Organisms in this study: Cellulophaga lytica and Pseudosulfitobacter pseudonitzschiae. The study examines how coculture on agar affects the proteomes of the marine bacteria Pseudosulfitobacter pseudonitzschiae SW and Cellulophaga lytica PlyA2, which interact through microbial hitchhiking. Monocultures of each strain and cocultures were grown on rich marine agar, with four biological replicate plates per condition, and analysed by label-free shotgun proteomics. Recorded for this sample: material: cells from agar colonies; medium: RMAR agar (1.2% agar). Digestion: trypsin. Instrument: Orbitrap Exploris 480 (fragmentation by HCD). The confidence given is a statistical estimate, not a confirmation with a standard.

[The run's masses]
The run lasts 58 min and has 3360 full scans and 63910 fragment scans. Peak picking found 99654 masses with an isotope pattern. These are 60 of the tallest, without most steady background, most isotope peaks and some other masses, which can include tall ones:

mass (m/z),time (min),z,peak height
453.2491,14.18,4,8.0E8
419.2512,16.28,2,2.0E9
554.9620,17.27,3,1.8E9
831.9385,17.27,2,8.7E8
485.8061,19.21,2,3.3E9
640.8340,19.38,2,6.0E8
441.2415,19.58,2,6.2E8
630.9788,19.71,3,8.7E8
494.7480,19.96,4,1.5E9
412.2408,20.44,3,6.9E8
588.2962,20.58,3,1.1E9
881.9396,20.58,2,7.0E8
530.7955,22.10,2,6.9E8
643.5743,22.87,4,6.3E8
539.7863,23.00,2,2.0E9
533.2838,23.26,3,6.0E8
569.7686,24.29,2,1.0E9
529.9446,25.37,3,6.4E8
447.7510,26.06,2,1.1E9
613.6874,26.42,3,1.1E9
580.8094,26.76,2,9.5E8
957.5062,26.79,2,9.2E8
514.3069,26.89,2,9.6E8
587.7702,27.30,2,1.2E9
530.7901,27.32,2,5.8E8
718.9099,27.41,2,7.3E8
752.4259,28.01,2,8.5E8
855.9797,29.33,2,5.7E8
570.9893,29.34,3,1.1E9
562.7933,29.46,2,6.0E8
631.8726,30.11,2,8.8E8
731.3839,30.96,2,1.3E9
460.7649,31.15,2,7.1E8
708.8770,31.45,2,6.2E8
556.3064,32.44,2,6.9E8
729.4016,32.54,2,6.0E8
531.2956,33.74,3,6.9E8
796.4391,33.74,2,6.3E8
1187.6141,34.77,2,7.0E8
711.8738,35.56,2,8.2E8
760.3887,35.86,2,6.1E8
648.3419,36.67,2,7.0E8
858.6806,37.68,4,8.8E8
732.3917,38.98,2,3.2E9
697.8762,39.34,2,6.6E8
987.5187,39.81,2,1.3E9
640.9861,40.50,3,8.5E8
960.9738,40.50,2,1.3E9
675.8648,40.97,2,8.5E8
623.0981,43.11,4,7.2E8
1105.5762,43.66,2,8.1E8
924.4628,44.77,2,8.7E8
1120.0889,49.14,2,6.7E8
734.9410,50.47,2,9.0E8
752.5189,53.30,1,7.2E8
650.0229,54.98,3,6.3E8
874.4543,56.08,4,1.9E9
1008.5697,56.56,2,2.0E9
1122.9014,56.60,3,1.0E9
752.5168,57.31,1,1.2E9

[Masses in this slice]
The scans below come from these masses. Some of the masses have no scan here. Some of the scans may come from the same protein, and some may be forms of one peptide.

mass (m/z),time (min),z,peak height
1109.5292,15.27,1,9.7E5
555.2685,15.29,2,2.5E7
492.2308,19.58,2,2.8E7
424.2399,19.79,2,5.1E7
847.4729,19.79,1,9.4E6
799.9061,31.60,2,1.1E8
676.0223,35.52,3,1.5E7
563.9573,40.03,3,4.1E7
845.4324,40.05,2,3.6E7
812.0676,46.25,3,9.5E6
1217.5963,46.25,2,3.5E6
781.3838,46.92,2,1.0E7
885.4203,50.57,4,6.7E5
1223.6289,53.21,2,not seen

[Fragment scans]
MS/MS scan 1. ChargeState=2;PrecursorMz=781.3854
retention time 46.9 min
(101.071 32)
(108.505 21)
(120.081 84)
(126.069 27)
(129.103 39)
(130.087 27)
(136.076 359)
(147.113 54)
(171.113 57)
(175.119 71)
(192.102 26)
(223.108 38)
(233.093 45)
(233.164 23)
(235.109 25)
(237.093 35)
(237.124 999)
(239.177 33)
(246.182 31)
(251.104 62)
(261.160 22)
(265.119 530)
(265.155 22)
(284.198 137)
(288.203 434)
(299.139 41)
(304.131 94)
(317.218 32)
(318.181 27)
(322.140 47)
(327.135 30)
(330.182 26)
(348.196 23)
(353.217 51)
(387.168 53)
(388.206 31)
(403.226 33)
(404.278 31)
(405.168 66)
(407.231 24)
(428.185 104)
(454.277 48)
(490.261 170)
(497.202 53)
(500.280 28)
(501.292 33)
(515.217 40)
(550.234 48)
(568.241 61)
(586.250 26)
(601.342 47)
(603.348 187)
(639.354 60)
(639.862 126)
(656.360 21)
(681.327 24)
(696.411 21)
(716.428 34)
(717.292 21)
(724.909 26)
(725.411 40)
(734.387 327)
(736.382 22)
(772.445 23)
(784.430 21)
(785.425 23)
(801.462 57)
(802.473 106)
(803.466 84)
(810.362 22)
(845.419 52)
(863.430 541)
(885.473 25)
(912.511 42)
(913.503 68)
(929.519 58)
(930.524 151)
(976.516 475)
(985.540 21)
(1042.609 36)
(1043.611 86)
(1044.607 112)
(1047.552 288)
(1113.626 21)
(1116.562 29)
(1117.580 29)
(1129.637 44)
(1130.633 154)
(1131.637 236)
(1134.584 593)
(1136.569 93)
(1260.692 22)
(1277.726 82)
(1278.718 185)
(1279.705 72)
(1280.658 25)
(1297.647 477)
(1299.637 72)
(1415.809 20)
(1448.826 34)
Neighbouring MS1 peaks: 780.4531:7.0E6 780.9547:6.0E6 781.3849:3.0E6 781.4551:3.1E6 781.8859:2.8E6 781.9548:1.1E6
Likeliest peptide: TYYSALEMLSDLR, probability 99%
Labelled peaks: 175.12 [y1], 288.20 [y2], 403.23 [y3], 490.26 [y4], 603.35 [y5], 734.39 [y6], 863.43 [y7], 976.52 [y8], 1047.55 [y9], 1134.58 [y10], 1297.65 [y11], 265.12 [b2], 428.19 [b3], 515.22 [b4], 586.25 [b5], 845.42 [y7-H2O], 1116.56 [y10-H2O], 497.20 [b4-H2O], 568.24 [b5-H2O], 681.33 [b6-H2O], 810.36 [b7-H2O], 237.12 [a2], 223.11 [YS-CO internal], 233.09 [YS-H2O internal], 251.10 [YS internal], 299.14 [YY-CO internal], 304.13 [YSA-H2O internal], 322.14 [YSA internal], 327.14 [YY internal], 136.08 [imm(Y)]
Likely interfering peptide: IGIFSIQSLFHAVK, 2+, precursor 780.45. Ions: 147.11 [y1], 171.11 [b2], 246.18 [y2], 284.20 [b3], 317.22 [y3], 454.28 [y4], 601.34 [y5], 801.46 [y7], 929.52 [y8], 1042.61 [y9], 1129.64 [y10]

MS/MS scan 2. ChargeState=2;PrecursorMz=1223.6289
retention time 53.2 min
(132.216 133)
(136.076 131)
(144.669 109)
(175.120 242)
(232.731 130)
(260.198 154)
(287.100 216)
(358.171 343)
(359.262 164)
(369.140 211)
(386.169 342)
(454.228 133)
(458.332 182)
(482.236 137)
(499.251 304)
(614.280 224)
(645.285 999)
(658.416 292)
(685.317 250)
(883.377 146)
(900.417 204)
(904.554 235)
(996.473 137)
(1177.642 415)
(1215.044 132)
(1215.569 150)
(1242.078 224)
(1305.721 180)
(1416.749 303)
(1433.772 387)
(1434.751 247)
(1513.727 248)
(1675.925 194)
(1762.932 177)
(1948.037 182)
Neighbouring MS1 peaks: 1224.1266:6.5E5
Likeliest peptide: unknown

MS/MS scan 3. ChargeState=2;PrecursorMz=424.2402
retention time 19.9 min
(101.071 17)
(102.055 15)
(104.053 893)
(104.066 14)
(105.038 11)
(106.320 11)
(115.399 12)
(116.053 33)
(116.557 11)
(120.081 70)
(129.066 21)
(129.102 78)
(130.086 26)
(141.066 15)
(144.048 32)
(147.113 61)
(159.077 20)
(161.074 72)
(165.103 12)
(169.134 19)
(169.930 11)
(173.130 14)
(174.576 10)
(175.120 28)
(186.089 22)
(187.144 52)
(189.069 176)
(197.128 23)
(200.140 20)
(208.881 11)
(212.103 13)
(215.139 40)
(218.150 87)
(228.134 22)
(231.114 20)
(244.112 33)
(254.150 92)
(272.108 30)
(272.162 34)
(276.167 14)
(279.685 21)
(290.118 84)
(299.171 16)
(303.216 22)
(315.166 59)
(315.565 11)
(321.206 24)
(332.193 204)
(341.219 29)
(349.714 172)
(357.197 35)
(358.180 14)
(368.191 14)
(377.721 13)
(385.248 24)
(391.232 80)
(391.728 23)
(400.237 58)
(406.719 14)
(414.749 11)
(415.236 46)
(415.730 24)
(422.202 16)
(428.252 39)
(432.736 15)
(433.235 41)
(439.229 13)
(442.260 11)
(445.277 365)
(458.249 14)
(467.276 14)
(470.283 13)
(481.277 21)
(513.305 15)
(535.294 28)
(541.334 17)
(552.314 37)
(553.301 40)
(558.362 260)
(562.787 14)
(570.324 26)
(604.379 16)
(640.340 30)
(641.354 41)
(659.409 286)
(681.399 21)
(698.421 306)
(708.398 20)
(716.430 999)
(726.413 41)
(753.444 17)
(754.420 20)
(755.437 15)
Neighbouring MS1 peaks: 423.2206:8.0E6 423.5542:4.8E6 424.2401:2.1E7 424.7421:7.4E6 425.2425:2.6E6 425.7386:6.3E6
Likeliest peptide: MGTLLNAK, probability 99%
Labelled peaks: 147.11 [y1], 218.15 [y2], 332.19 [y3], 445.28 [y4], 558.36 [y5], 279.69 [y5²⁺], 659.41 [y6], 716.43 [y7], 189.07 [b2], 290.12 [b3], 129.10 [y1-H2O], 130.09 [y1-NH3], 200.14 [y2-H2O], 315.17 [y3-NH3], 428.25 [y4-NH3], 541.33 [y5-NH3], 321.21 [y6-H2O²⁺], 698.42 [y7-H2O], 349.71 [y7-H2O²⁺], 272.11 [b3-H2O], 161.07 [a2], 415.24 [parent-H2O²⁺], 415.73 [parent-NH3²⁺], 141.07 [GT-H2O internal], 159.08 [GT internal], 186.09 [NA internal], 187.14 [TL-CO internal], 197.13 [TL-H2O internal], 215.14 [TL internal], 228.13 [LN internal], 254.15 [GTL-H2O internal], 272.16 [GTL internal], 299.17 [LNA internal], 341.22 [LLN internal], 385.25 [GTLL internal], 104.05 [imm(M)]

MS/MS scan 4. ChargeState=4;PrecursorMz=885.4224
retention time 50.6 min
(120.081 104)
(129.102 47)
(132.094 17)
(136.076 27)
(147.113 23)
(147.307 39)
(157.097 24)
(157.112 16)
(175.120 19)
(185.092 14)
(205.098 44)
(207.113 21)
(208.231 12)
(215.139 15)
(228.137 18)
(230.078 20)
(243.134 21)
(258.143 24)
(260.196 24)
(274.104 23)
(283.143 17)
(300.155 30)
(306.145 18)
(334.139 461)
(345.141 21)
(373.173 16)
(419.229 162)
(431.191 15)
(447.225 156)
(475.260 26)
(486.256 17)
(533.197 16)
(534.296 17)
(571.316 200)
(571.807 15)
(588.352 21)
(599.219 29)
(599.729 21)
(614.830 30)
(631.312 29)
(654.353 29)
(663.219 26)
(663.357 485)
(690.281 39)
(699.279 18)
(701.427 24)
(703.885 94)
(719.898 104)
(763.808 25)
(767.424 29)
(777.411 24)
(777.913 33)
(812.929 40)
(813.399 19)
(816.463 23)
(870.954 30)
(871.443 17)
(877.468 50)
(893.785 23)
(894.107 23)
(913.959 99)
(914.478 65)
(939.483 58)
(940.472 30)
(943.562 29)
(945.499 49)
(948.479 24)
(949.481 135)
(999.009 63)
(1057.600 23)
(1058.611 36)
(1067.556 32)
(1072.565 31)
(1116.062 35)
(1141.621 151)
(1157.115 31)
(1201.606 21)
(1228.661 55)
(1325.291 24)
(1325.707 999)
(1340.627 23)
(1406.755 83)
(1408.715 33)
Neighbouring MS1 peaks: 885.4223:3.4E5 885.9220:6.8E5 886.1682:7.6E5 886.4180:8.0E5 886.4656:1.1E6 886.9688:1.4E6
Likeliest peptide: none found

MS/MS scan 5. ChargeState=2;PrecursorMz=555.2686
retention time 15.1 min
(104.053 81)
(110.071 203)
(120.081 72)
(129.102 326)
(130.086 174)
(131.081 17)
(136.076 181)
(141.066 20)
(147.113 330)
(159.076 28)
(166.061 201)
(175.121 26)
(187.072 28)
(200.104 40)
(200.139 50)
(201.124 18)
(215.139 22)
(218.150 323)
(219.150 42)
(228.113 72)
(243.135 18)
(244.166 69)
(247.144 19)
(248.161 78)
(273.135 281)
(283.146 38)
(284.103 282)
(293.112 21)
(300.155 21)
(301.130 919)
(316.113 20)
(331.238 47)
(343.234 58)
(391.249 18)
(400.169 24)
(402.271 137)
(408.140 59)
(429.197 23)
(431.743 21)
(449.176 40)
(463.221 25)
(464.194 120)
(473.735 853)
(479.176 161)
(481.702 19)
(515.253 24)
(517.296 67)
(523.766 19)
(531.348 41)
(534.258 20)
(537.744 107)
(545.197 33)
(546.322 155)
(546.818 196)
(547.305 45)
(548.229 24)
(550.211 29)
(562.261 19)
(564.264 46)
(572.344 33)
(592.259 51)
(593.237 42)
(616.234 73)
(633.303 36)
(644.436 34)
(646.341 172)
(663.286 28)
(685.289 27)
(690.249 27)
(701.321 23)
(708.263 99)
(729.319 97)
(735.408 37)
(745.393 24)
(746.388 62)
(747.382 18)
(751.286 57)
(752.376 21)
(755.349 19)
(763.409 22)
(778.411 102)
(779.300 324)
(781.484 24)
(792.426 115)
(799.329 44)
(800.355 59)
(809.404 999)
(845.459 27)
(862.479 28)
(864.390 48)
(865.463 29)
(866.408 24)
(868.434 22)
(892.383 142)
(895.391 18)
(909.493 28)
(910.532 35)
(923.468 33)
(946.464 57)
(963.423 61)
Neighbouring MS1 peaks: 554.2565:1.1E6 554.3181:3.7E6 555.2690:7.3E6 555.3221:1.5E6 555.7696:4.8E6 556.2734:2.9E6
Likeliest peptide: YHYEDAIAK, probability 99%
Labelled peaks: 147.11 [y1], 218.15 [y2], 331.24 [y3], 402.27 [y4], 517.30 [y5], 646.34 [y6], 809.40 [y7], 946.46 [y8], 473.74 [y8²⁺], 301.13 [b2], 464.19 [b3], 593.24 [b4], 708.26 [b5], 779.30 [b6], 892.38 [b7], 963.42 [b8], 129.10 [y1-H2O], 130.09 [y1-NH3], 200.14 [y2-H2O], 201.12 [y2-NH3], 690.25 [b5-H2O], 273.14 [a2], 864.39 [a7], 159.08 [DA-CO internal], 187.07 [DA internal], 293.11 [YE internal], 300.16 [DAI internal], 316.11 [EDA internal], 408.14 [YED internal], 429.20 [EDAI internal], 479.18 [YEDA internal], 545.20 [HYED internal], 110.07 [imm(H)], 136.08 [imm(Y)]

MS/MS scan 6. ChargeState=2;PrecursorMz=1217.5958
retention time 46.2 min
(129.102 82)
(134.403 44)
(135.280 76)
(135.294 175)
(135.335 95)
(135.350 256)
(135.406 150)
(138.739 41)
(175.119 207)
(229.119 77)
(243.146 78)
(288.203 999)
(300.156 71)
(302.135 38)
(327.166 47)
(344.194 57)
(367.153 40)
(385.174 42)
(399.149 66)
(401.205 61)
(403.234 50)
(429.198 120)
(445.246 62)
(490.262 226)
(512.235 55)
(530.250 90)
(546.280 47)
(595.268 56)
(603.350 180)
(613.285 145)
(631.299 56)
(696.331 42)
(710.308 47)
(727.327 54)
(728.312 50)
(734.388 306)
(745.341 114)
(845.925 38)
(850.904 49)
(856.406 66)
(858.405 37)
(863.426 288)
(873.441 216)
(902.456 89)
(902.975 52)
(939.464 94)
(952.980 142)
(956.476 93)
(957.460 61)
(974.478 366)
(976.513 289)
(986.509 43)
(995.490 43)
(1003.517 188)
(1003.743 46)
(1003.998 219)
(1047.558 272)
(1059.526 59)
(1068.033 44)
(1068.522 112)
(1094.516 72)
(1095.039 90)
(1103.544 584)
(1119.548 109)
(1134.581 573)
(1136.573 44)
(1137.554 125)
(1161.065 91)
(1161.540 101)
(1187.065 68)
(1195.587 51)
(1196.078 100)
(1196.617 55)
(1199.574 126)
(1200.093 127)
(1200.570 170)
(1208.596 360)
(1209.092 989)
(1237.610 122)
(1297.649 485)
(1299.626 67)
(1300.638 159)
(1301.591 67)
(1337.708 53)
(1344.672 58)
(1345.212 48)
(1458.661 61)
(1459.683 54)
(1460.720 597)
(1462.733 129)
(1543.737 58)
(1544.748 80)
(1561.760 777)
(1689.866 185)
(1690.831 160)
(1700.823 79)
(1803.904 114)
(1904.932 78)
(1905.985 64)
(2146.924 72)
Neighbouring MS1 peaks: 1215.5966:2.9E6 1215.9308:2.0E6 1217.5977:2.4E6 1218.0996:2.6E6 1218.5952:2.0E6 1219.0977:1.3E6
Against scan 1, the neutral mass is about 872.42 Da heavier. The peaks in common include that scan's y4, y5, y6, y7, y8, y9, y10 and y11. Moved by the same mass: that scan's b2 to 1137.55 (b10 here), b5 to 1458.66 (b13 here).
Likeliest peptide: LDAETTNKTYYSALEMLSDLR, probability 99%
Labelled peaks: 175.12 [y1], 288.20 [y2], 403.23 [y3], 490.26 [y4], 603.35 [y5], 734.39 [y6], 863.43 [y7], 976.51 [y8], 1047.56 [y9], 1134.58 [y10], 1297.65 [y11], 1460.72 [y12], 1561.76 [y13], 1689.87 [y14], 1803.90 [y15], 902.46 [y15²⁺], 1904.93 [y16], 952.98 [y16²⁺], 1003.52 [y17²⁺], 1068.03 [y18²⁺], 1103.54 [y19²⁺], 1161.07 [y20²⁺], 229.12 [b2], 300.16 [b3], 429.20 [b4], 530.25 [b5], 631.30 [b6], 745.34 [b7], 873.44 [b8], 974.48 [b9], 1137.55 [b10], 1458.66 [b13], 1700.82 [b15], 850.90 [b15²⁺], 1543.74 [y13-H2O], 1544.75 [y13-NH3], 1059.53 [y18-NH3²⁺], 1094.52 [y19-H2O²⁺], 1095.04 [y19-NH3²⁺], 512.24 [b5-H2O], 613.29 [b6-H2O], 727.33 [b7-H2O], 728.31 [b7-NH3], 856.41 [b8-NH3], 956.48 [b9-H2O], 957.46 [b9-NH3], 1119.55 [b10-H2O], 401.21 [a4], 1208.60 [parent-H2O²⁺], 1209.09 [parent-NH3²⁺], 243.15 [NK internal], 302.14 [AET internal], 344.19 [TNK internal]

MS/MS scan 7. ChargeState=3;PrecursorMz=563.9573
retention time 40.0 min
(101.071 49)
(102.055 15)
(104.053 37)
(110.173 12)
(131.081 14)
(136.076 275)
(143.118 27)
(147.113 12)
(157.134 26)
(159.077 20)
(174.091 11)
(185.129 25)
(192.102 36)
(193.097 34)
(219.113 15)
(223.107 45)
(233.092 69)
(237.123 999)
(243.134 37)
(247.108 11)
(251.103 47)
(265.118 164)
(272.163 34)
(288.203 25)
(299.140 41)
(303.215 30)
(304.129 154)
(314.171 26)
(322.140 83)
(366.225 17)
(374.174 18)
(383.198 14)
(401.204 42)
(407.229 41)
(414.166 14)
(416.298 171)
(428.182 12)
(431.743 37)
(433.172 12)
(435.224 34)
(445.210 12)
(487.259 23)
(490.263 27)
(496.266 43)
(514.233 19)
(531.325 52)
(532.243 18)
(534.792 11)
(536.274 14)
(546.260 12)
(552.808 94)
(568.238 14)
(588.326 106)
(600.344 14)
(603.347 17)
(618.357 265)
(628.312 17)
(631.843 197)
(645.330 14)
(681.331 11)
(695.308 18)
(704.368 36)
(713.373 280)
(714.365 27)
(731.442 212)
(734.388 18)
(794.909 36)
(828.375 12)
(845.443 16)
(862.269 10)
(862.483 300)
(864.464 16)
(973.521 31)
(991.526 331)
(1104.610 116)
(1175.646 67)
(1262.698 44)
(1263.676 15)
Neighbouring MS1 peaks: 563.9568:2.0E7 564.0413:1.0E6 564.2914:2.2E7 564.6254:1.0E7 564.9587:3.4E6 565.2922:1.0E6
Relative to scan 1, this peptide measures about 128.09 Da heavier. Shared peaks include scan 1's b2 and b3. Moved by the same mass: that scan's y1 to 303.22 (y2 here), y2 to 416.30 (y3 here), y3 to 531.33 (y4 here), y4 to 618.36 (y5 here), y5 to 731.44 (y6 here).
Likeliest peptide: TYYSALEMLSDLRK, probability 99%
Labelled peaks: 147.11 [y1], 303.22 [y2], 416.30 [y3], 531.33 [y4], 618.36 [y5], 731.44 [y6], 366.23 [y6²⁺], 862.48 [y7], 431.74 [y7²⁺], 991.53 [y8], 496.27 [y8²⁺], 1104.61 [y9], 552.81 [y9²⁺], 1175.65 [y10], 588.33 [y10²⁺], 631.84 [y11²⁺], 713.37 [y12²⁺], 794.91 [y13²⁺], 265.12 [b2], 428.18 [b3], 828.38 [b7], 600.34 [y5-H2O], 973.52 [y8-H2O], 487.26 [y8-H2O²⁺], 704.37 [y12-H2O²⁺], 247.11 [b2-H2O], 568.24 [b5-H2O], 681.33 [b6-H2O], 237.12 [a2], 131.08 [SA-CO internal], 157.13 [AL-CO internal], 159.08 [SA internal], 185.13 [AL internal], 223.11 [YS-CO internal], 233.09 [YS-H2O internal], 243.13 [LE internal], 251.10 [YS internal], 272.16 [SAL internal], 304.13 [YSA-H2O internal], 314.17 [ALE internal], 322.14 [YSA internal], 374.17 [LEM internal], 401.20 [SALE internal], 414.17 [YYS internal], 435.22 [YSAL internal], 445.21 [ALEM internal], 102.06 [imm(E)], 104.05 [imm(M)], 136.08 [imm(Y)]

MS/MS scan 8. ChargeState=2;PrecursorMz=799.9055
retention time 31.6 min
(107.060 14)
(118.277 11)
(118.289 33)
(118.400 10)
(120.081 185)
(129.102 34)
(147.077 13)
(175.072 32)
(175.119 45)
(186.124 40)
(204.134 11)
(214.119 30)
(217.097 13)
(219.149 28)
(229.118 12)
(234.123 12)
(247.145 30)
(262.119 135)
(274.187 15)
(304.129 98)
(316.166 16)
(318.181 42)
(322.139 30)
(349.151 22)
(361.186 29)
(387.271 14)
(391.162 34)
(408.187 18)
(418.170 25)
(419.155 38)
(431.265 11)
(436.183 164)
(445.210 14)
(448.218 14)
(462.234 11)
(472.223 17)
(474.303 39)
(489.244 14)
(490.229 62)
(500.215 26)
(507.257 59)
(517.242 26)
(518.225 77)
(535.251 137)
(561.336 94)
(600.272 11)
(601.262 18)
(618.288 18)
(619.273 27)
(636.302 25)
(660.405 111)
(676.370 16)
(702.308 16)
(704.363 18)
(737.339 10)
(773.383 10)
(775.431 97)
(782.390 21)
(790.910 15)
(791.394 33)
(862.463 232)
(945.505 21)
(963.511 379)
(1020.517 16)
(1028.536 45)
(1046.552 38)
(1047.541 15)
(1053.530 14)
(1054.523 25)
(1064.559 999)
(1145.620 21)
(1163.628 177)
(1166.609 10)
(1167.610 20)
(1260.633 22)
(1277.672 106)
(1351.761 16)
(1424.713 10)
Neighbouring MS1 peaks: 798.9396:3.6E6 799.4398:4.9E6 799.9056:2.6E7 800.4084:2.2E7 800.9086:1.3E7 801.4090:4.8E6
Likeliest peptide: SSFNVTTSDVSSLVR, probability 99%
Labelled peaks: 175.12 [y1], 274.19 [y2], 387.27 [y3], 474.30 [y4], 561.34 [y5], 660.41 [y6], 775.43 [y7], 862.46 [y8], 963.51 [y9], 1064.56 [y10], 1163.63 [y11], 1277.67 [y12], 175.07 [b2], 322.14 [b3], 436.18 [b4], 535.25 [b5], 636.30 [b6], 945.51 [y9-H2O], 1046.55 [y10-H2O], 1047.54 [y10-NH3], 1145.62 [y11-H2O], 1260.63 [y12-NH3], 704.36 [y13-NH3²⁺], 304.13 [b3-H2O], 418.17 [b4-H2O], 419.16 [b4-NH3], 517.24 [b5-H2O], 518.23 [b5-NH3], 618.29 [b6-H2O], 619.27 [b6-NH3], 147.08 [a2], 408.19 [a4], 507.26 [a5], 791.39 [parent-NH3²⁺], 186.12 [NV-CO internal], 214.12 [NV internal], 234.12 [FN-CO internal], 262.12 [FN internal], 349.15 [SFN internal], 361.19 [FNV internal], 448.22 [SFNV internal], 462.23 [FNVT internal], 120.08 [imm(F)]

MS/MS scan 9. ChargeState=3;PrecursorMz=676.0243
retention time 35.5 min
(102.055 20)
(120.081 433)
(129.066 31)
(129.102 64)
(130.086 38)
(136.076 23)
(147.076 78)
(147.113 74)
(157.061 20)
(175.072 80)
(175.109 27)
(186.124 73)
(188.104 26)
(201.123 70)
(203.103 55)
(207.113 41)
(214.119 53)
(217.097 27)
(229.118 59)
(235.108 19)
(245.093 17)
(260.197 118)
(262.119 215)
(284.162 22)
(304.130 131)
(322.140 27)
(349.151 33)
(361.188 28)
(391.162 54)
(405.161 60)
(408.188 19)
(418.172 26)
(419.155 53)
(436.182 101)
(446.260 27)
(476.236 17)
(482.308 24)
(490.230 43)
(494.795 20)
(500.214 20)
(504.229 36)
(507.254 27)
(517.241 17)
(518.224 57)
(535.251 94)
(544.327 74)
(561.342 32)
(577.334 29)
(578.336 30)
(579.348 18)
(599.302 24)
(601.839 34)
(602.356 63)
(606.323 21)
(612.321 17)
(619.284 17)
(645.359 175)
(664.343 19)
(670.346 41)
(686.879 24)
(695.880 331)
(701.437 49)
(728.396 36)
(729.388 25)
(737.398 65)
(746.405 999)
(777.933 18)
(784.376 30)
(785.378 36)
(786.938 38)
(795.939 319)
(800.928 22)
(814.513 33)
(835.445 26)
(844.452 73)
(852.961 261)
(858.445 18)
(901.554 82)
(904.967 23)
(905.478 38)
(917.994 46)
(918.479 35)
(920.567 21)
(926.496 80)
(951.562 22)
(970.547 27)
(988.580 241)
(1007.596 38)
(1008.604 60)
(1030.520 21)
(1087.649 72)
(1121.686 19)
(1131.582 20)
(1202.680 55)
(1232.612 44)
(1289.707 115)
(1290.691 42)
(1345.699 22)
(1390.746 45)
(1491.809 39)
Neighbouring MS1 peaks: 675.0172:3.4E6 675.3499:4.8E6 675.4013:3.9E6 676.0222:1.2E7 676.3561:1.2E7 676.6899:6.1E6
Relative to scan 8, this peptide measures about 427.25 Da heavier. Recurring here: that scan's b2, b3, b4 and b5. Shifted by that mass: that scan's y2 to 701.44 (y6 here), y3 to 814.51 (y7 here), y4 to 901.55 (y8 here), y5 to 988.58 (y9 here), y6 to 1087.65 (y10 here).
Likeliest peptide: SSFNVTTSDVSSLVRGELK, probability 99%
Labelled peaks: 147.11 [y1], 260.20 [y2], 446.26 [y4], 701.44 [y6], 814.51 [y7], 901.55 [y8], 988.58 [y9], 494.80 [y9²⁺], 1087.65 [y10], 544.33 [y10²⁺], 1202.68 [y11], 601.84 [y11²⁺], 1289.71 [y12], 645.36 [y12²⁺], 1390.75 [y13], 695.88 [y13²⁺], 1491.81 [y14], 746.41 [y14²⁺], 795.94 [y15²⁺], 852.96 [y16²⁺], 926.50 [y17²⁺], 175.07 [b2], 322.14 [b3], 436.18 [b4], 535.25 [b5], 129.10 [y1-H2O], 130.09 [y1-NH3], 686.88 [y13-H2O²⁺], 737.40 [y14-H2O²⁺], 786.94 [y15-H2O²⁺], 844.45 [y16-NH3²⁺], 157.06 [b2-H2O], 304.13 [b3-H2O], 418.17 [b4-H2O], 419.16 [b4-NH3], 517.24 [b5-H2O], 518.22 [b5-NH3], 147.08 [a2], 408.19 [a4], 507.25 [a5], 670.35 [parent-NH3³⁺], 175.11 [TT-CO internal], 186.12 [NV-CO internal], 201.12 [VT internal], 203.10 [TT internal], 207.11 [SF-CO internal], 214.12 [NV internal], 217.10 [SF-H2O internal], 235.11 [SF internal], 262.12 [FN internal], 349.15 [SFN internal], 361.19 [FNV internal], 405.16 [TTSD internal], 102.06 [imm(E)], 120.08 [imm(F)]

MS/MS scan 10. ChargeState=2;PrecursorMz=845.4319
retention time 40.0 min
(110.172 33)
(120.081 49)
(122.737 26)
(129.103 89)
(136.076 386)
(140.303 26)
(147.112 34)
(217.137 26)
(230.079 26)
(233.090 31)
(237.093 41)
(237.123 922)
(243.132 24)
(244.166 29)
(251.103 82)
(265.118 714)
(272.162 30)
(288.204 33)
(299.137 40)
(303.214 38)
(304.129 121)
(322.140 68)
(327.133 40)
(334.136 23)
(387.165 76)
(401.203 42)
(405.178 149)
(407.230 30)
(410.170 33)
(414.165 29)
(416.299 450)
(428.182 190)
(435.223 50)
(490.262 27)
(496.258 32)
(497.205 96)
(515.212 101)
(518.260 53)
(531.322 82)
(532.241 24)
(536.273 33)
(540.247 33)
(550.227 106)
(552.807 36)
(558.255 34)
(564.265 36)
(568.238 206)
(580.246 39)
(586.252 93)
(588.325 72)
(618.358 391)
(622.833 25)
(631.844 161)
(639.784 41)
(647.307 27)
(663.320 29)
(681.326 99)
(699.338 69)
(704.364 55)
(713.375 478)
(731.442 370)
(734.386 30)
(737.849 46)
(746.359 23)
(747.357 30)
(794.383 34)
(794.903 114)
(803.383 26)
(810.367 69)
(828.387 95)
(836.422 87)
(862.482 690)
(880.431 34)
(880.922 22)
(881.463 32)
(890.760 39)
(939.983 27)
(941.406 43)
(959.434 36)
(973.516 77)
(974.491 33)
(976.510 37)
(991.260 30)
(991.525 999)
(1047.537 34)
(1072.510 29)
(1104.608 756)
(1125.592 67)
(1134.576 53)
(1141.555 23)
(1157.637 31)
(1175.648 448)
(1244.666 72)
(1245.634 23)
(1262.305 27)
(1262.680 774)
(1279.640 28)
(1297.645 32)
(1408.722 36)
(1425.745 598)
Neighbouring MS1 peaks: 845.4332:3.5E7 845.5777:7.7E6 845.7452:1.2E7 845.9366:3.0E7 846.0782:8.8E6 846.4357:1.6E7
The same neutral mass as scan 7, at another charge and at about the same time. Shared peaks include scan 7's y8, y9, y9²⁺, y10, y10²⁺, y11²⁺, y12²⁺ and y13²⁺.
Likeliest peptide: TYYSALEMLSDLRK, probability 99%
Labelled peaks: 147.11 [y1], 303.21 [y2], 416.30 [y3], 531.32 [y4], 618.36 [y5], 731.44 [y6], 862.48 [y7], 991.53 [y8], 1104.61 [y9], 552.81 [y9²⁺], 1175.65 [y10], 588.33 [y10²⁺], 1262.68 [y11], 631.84 [y11²⁺], 1425.75 [y12], 713.38 [y12²⁺], 794.90 [y13²⁺], 265.12 [b2], 428.18 [b3], 515.21 [b4], 586.25 [b5], 699.34 [b6], 828.39 [b7], 1072.51 [b9], 129.10 [y1-H2O], 973.52 [y8-H2O], 974.49 [y8-NH3], 1157.64 [y10-H2O], 1244.67 [y11-H2O], 622.83 [y11-H2O²⁺], 1408.72 [y12-NH3], 704.36 [y12-H2O²⁺], 410.17 [b3-H2O], 497.21 [b4-H2O], 568.24 [b5-H2O], 681.33 [b6-H2O], 810.37 [b7-H2O], 941.41 [b8-H2O], 237.12 [a2], 558.26 [a5], 836.42 [parent-H2O²⁺], 243.13 [LE internal], 251.10 [YS internal], 272.16 [SAL internal], 299.14 [YY-CO internal], 304.13 [YSA-H2O internal], 322.14 [YSA internal], 327.13 [YY internal], 401.20 [SALE internal], 414.17 [YYS internal], 435.22 [YSAL internal], 136.08 [imm(Y)]

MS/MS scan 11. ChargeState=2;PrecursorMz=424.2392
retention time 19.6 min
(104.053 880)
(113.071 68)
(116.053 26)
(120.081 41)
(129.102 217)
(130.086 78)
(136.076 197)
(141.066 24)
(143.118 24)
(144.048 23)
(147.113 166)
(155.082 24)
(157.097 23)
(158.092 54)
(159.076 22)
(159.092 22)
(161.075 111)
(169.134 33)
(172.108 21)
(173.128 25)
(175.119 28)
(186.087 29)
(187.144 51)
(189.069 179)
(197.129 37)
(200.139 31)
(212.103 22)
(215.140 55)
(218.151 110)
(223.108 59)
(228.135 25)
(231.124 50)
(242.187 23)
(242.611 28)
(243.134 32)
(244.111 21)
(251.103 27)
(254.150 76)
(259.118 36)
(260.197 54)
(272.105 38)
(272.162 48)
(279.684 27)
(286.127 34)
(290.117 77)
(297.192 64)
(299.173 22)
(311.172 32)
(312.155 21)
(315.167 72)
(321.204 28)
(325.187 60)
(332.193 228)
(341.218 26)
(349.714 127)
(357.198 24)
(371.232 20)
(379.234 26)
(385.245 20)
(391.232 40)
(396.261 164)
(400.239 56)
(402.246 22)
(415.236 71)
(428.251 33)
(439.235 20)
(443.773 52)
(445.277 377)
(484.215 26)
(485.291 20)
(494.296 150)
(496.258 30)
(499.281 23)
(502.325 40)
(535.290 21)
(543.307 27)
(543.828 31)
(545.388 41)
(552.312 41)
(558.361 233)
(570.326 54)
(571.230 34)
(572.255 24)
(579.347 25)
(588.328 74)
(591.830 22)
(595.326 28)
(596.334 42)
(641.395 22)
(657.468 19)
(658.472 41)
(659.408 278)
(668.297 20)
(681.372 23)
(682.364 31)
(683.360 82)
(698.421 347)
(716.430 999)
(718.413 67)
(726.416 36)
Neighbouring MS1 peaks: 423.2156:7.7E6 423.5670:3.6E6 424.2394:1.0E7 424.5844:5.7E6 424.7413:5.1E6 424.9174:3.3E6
The same precursor as scan 3 and at about the same time. Recurring here: scan 3's y1, y2, y3, y4, y5, y5²⁺, y6 and y7.
Likeliest peptide: MGTLLNAK, probability 99%
Labelled peaks: 147.11 [y1], 218.15 [y2], 332.19 [y3], 445.28 [y4], 558.36 [y5], 279.68 [y5²⁺], 659.41 [y6], 716.43 [y7], 189.07 [b2], 290.12 [b3], 129.10 [y1-H2O], 130.09 [y1-NH3], 200.14 [y2-H2O], 315.17 [y3-NH3], 428.25 [y4-NH3], 641.40 [y6-H2O], 321.20 [y6-H2O²⁺], 698.42 [y7-H2O], 349.71 [y7-H2O²⁺], 272.11 [b3-H2O], 683.36 [b7-H2O], 161.08 [a2], 415.24 [parent-H2O²⁺], 141.07 [GT-H2O internal], 158.09 [NA-CO internal], 159.08 [GT internal], 186.09 [NA internal], 187.14 [TL-CO internal], 197.13 [TL-H2O internal], 215.14 [TL internal], 228.14 [LN internal], 254.15 [GTL-H2O internal], 272.16 [GTL internal], 299.17 [LNA internal], 341.22 [LLN internal], 385.25 [GTLL internal], 104.05 [imm(M)]

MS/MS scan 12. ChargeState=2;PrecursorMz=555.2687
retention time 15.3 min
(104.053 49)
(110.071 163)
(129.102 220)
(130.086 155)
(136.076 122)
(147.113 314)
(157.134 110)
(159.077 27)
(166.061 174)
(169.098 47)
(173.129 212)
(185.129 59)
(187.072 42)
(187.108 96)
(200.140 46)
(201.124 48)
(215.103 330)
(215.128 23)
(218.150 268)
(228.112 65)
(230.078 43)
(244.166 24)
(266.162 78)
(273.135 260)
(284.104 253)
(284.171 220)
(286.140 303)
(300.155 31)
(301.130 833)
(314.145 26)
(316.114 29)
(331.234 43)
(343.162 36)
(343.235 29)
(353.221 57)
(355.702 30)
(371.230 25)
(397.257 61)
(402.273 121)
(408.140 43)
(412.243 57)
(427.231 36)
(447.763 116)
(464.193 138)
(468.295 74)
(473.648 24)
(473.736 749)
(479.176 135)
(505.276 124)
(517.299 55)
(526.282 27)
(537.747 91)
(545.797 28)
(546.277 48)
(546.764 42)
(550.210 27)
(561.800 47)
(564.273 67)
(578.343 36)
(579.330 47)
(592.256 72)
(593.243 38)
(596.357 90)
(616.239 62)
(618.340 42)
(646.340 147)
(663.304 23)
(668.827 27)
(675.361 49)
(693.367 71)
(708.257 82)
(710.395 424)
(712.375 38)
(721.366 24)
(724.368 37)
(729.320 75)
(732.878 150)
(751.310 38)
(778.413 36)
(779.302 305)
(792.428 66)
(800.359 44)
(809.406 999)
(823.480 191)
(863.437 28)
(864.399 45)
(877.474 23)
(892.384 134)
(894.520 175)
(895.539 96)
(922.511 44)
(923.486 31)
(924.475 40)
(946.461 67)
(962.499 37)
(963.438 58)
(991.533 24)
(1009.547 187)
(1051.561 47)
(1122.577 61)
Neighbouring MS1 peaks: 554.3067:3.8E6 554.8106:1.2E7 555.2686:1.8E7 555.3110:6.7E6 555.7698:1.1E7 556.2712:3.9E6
Same precursor as scan 5 and at about the same time. Shared peaks include scan 5's y2, y3, y4, y5, y6, y7, y8 and y8²⁺.
Likeliest peptide: YHYEDAIAK, probability 99%
Labelled peaks: 147.11 [y1], 218.15 [y2], 331.23 [y3], 402.27 [y4], 517.30 [y5], 646.34 [y6], 809.41 [y7], 946.46 [y8], 473.74 [y8²⁺], 301.13 [b2], 464.19 [b3], 593.24 [b4], 708.26 [b5], 779.30 [b6], 892.38 [b7], 129.10 [y1-H2O], 130.09 [y1-NH3], 200.14 [y2-H2O], 201.12 [y2-NH3], 273.14 [a2], 751.31 [a6], 157.13 [AI-CO internal], 159.08 [DA-CO internal], 185.13 [AI internal], 187.07 [DA internal], 300.16 [DAI internal], 316.11 [EDA internal], 408.14 [YED internal], 479.18 [YEDA internal], 110.07 [imm(H)], 136.08 [imm(Y)]
Likely interfering peptide: VDALNQAIHK, 2+, precursor 554.81. Ions: 215.10 [b2], 284.17 [y2], 286.14 [b3], 397.26 [y3], 468.30 [y4], 710.40 [y6], 823.48 [y7], 894.52 [y8], 1009.55 [y9]

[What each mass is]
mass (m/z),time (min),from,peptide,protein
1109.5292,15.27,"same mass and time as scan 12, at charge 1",YHYEDAIAK,Zinc-dependent metalloprotease (F0RAS4)
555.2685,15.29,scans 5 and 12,YHYEDAIAK,Zinc-dependent metalloprotease (F0RAS4)
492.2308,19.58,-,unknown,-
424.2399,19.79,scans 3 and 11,MGTLLNAK,Zinc-dependent metalloprotease (F0RAS4)
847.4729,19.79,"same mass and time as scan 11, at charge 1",MGTLLNAK,Zinc-dependent metalloprotease (F0RAS4)
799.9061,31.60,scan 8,SSFNVTTSDVSSLVR,Zinc-dependent metalloprotease (F0RAS4)
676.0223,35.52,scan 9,SSFNVTTSDVSSLVRGELK,Zinc-dependent metalloprotease (F0RAS4)
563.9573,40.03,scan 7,TYYSALEMLSDLRK,Zinc-dependent metalloprotease (F0RAS4)
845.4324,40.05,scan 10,TYYSALEMLSDLRK,Zinc-dependent metalloprotease (F0RAS4)
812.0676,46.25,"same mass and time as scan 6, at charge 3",LDAETTNKTYYSALEMLSDLR,Zinc-dependent metalloprotease (F0RAS4)
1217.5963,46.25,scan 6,LDAETTNKTYYSALEMLSDLR,Zinc-dependent metalloprotease (F0RAS4)
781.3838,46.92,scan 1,TYYSALEMLSDLR,Zinc-dependent metalloprotease (F0RAS4)
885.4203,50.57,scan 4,unknown,-
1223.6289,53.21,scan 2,unknown,-

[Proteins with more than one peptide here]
- Scans 1, 3, 5, 6, 7, 8, 9, 10, 11 and 12: 7 peptides of Zinc-dependent metalloprotease (Celly_1656, F0RAS4). These scans cover residues 704-725, 752-759, 764-782 and 802-810 of its 818 residues.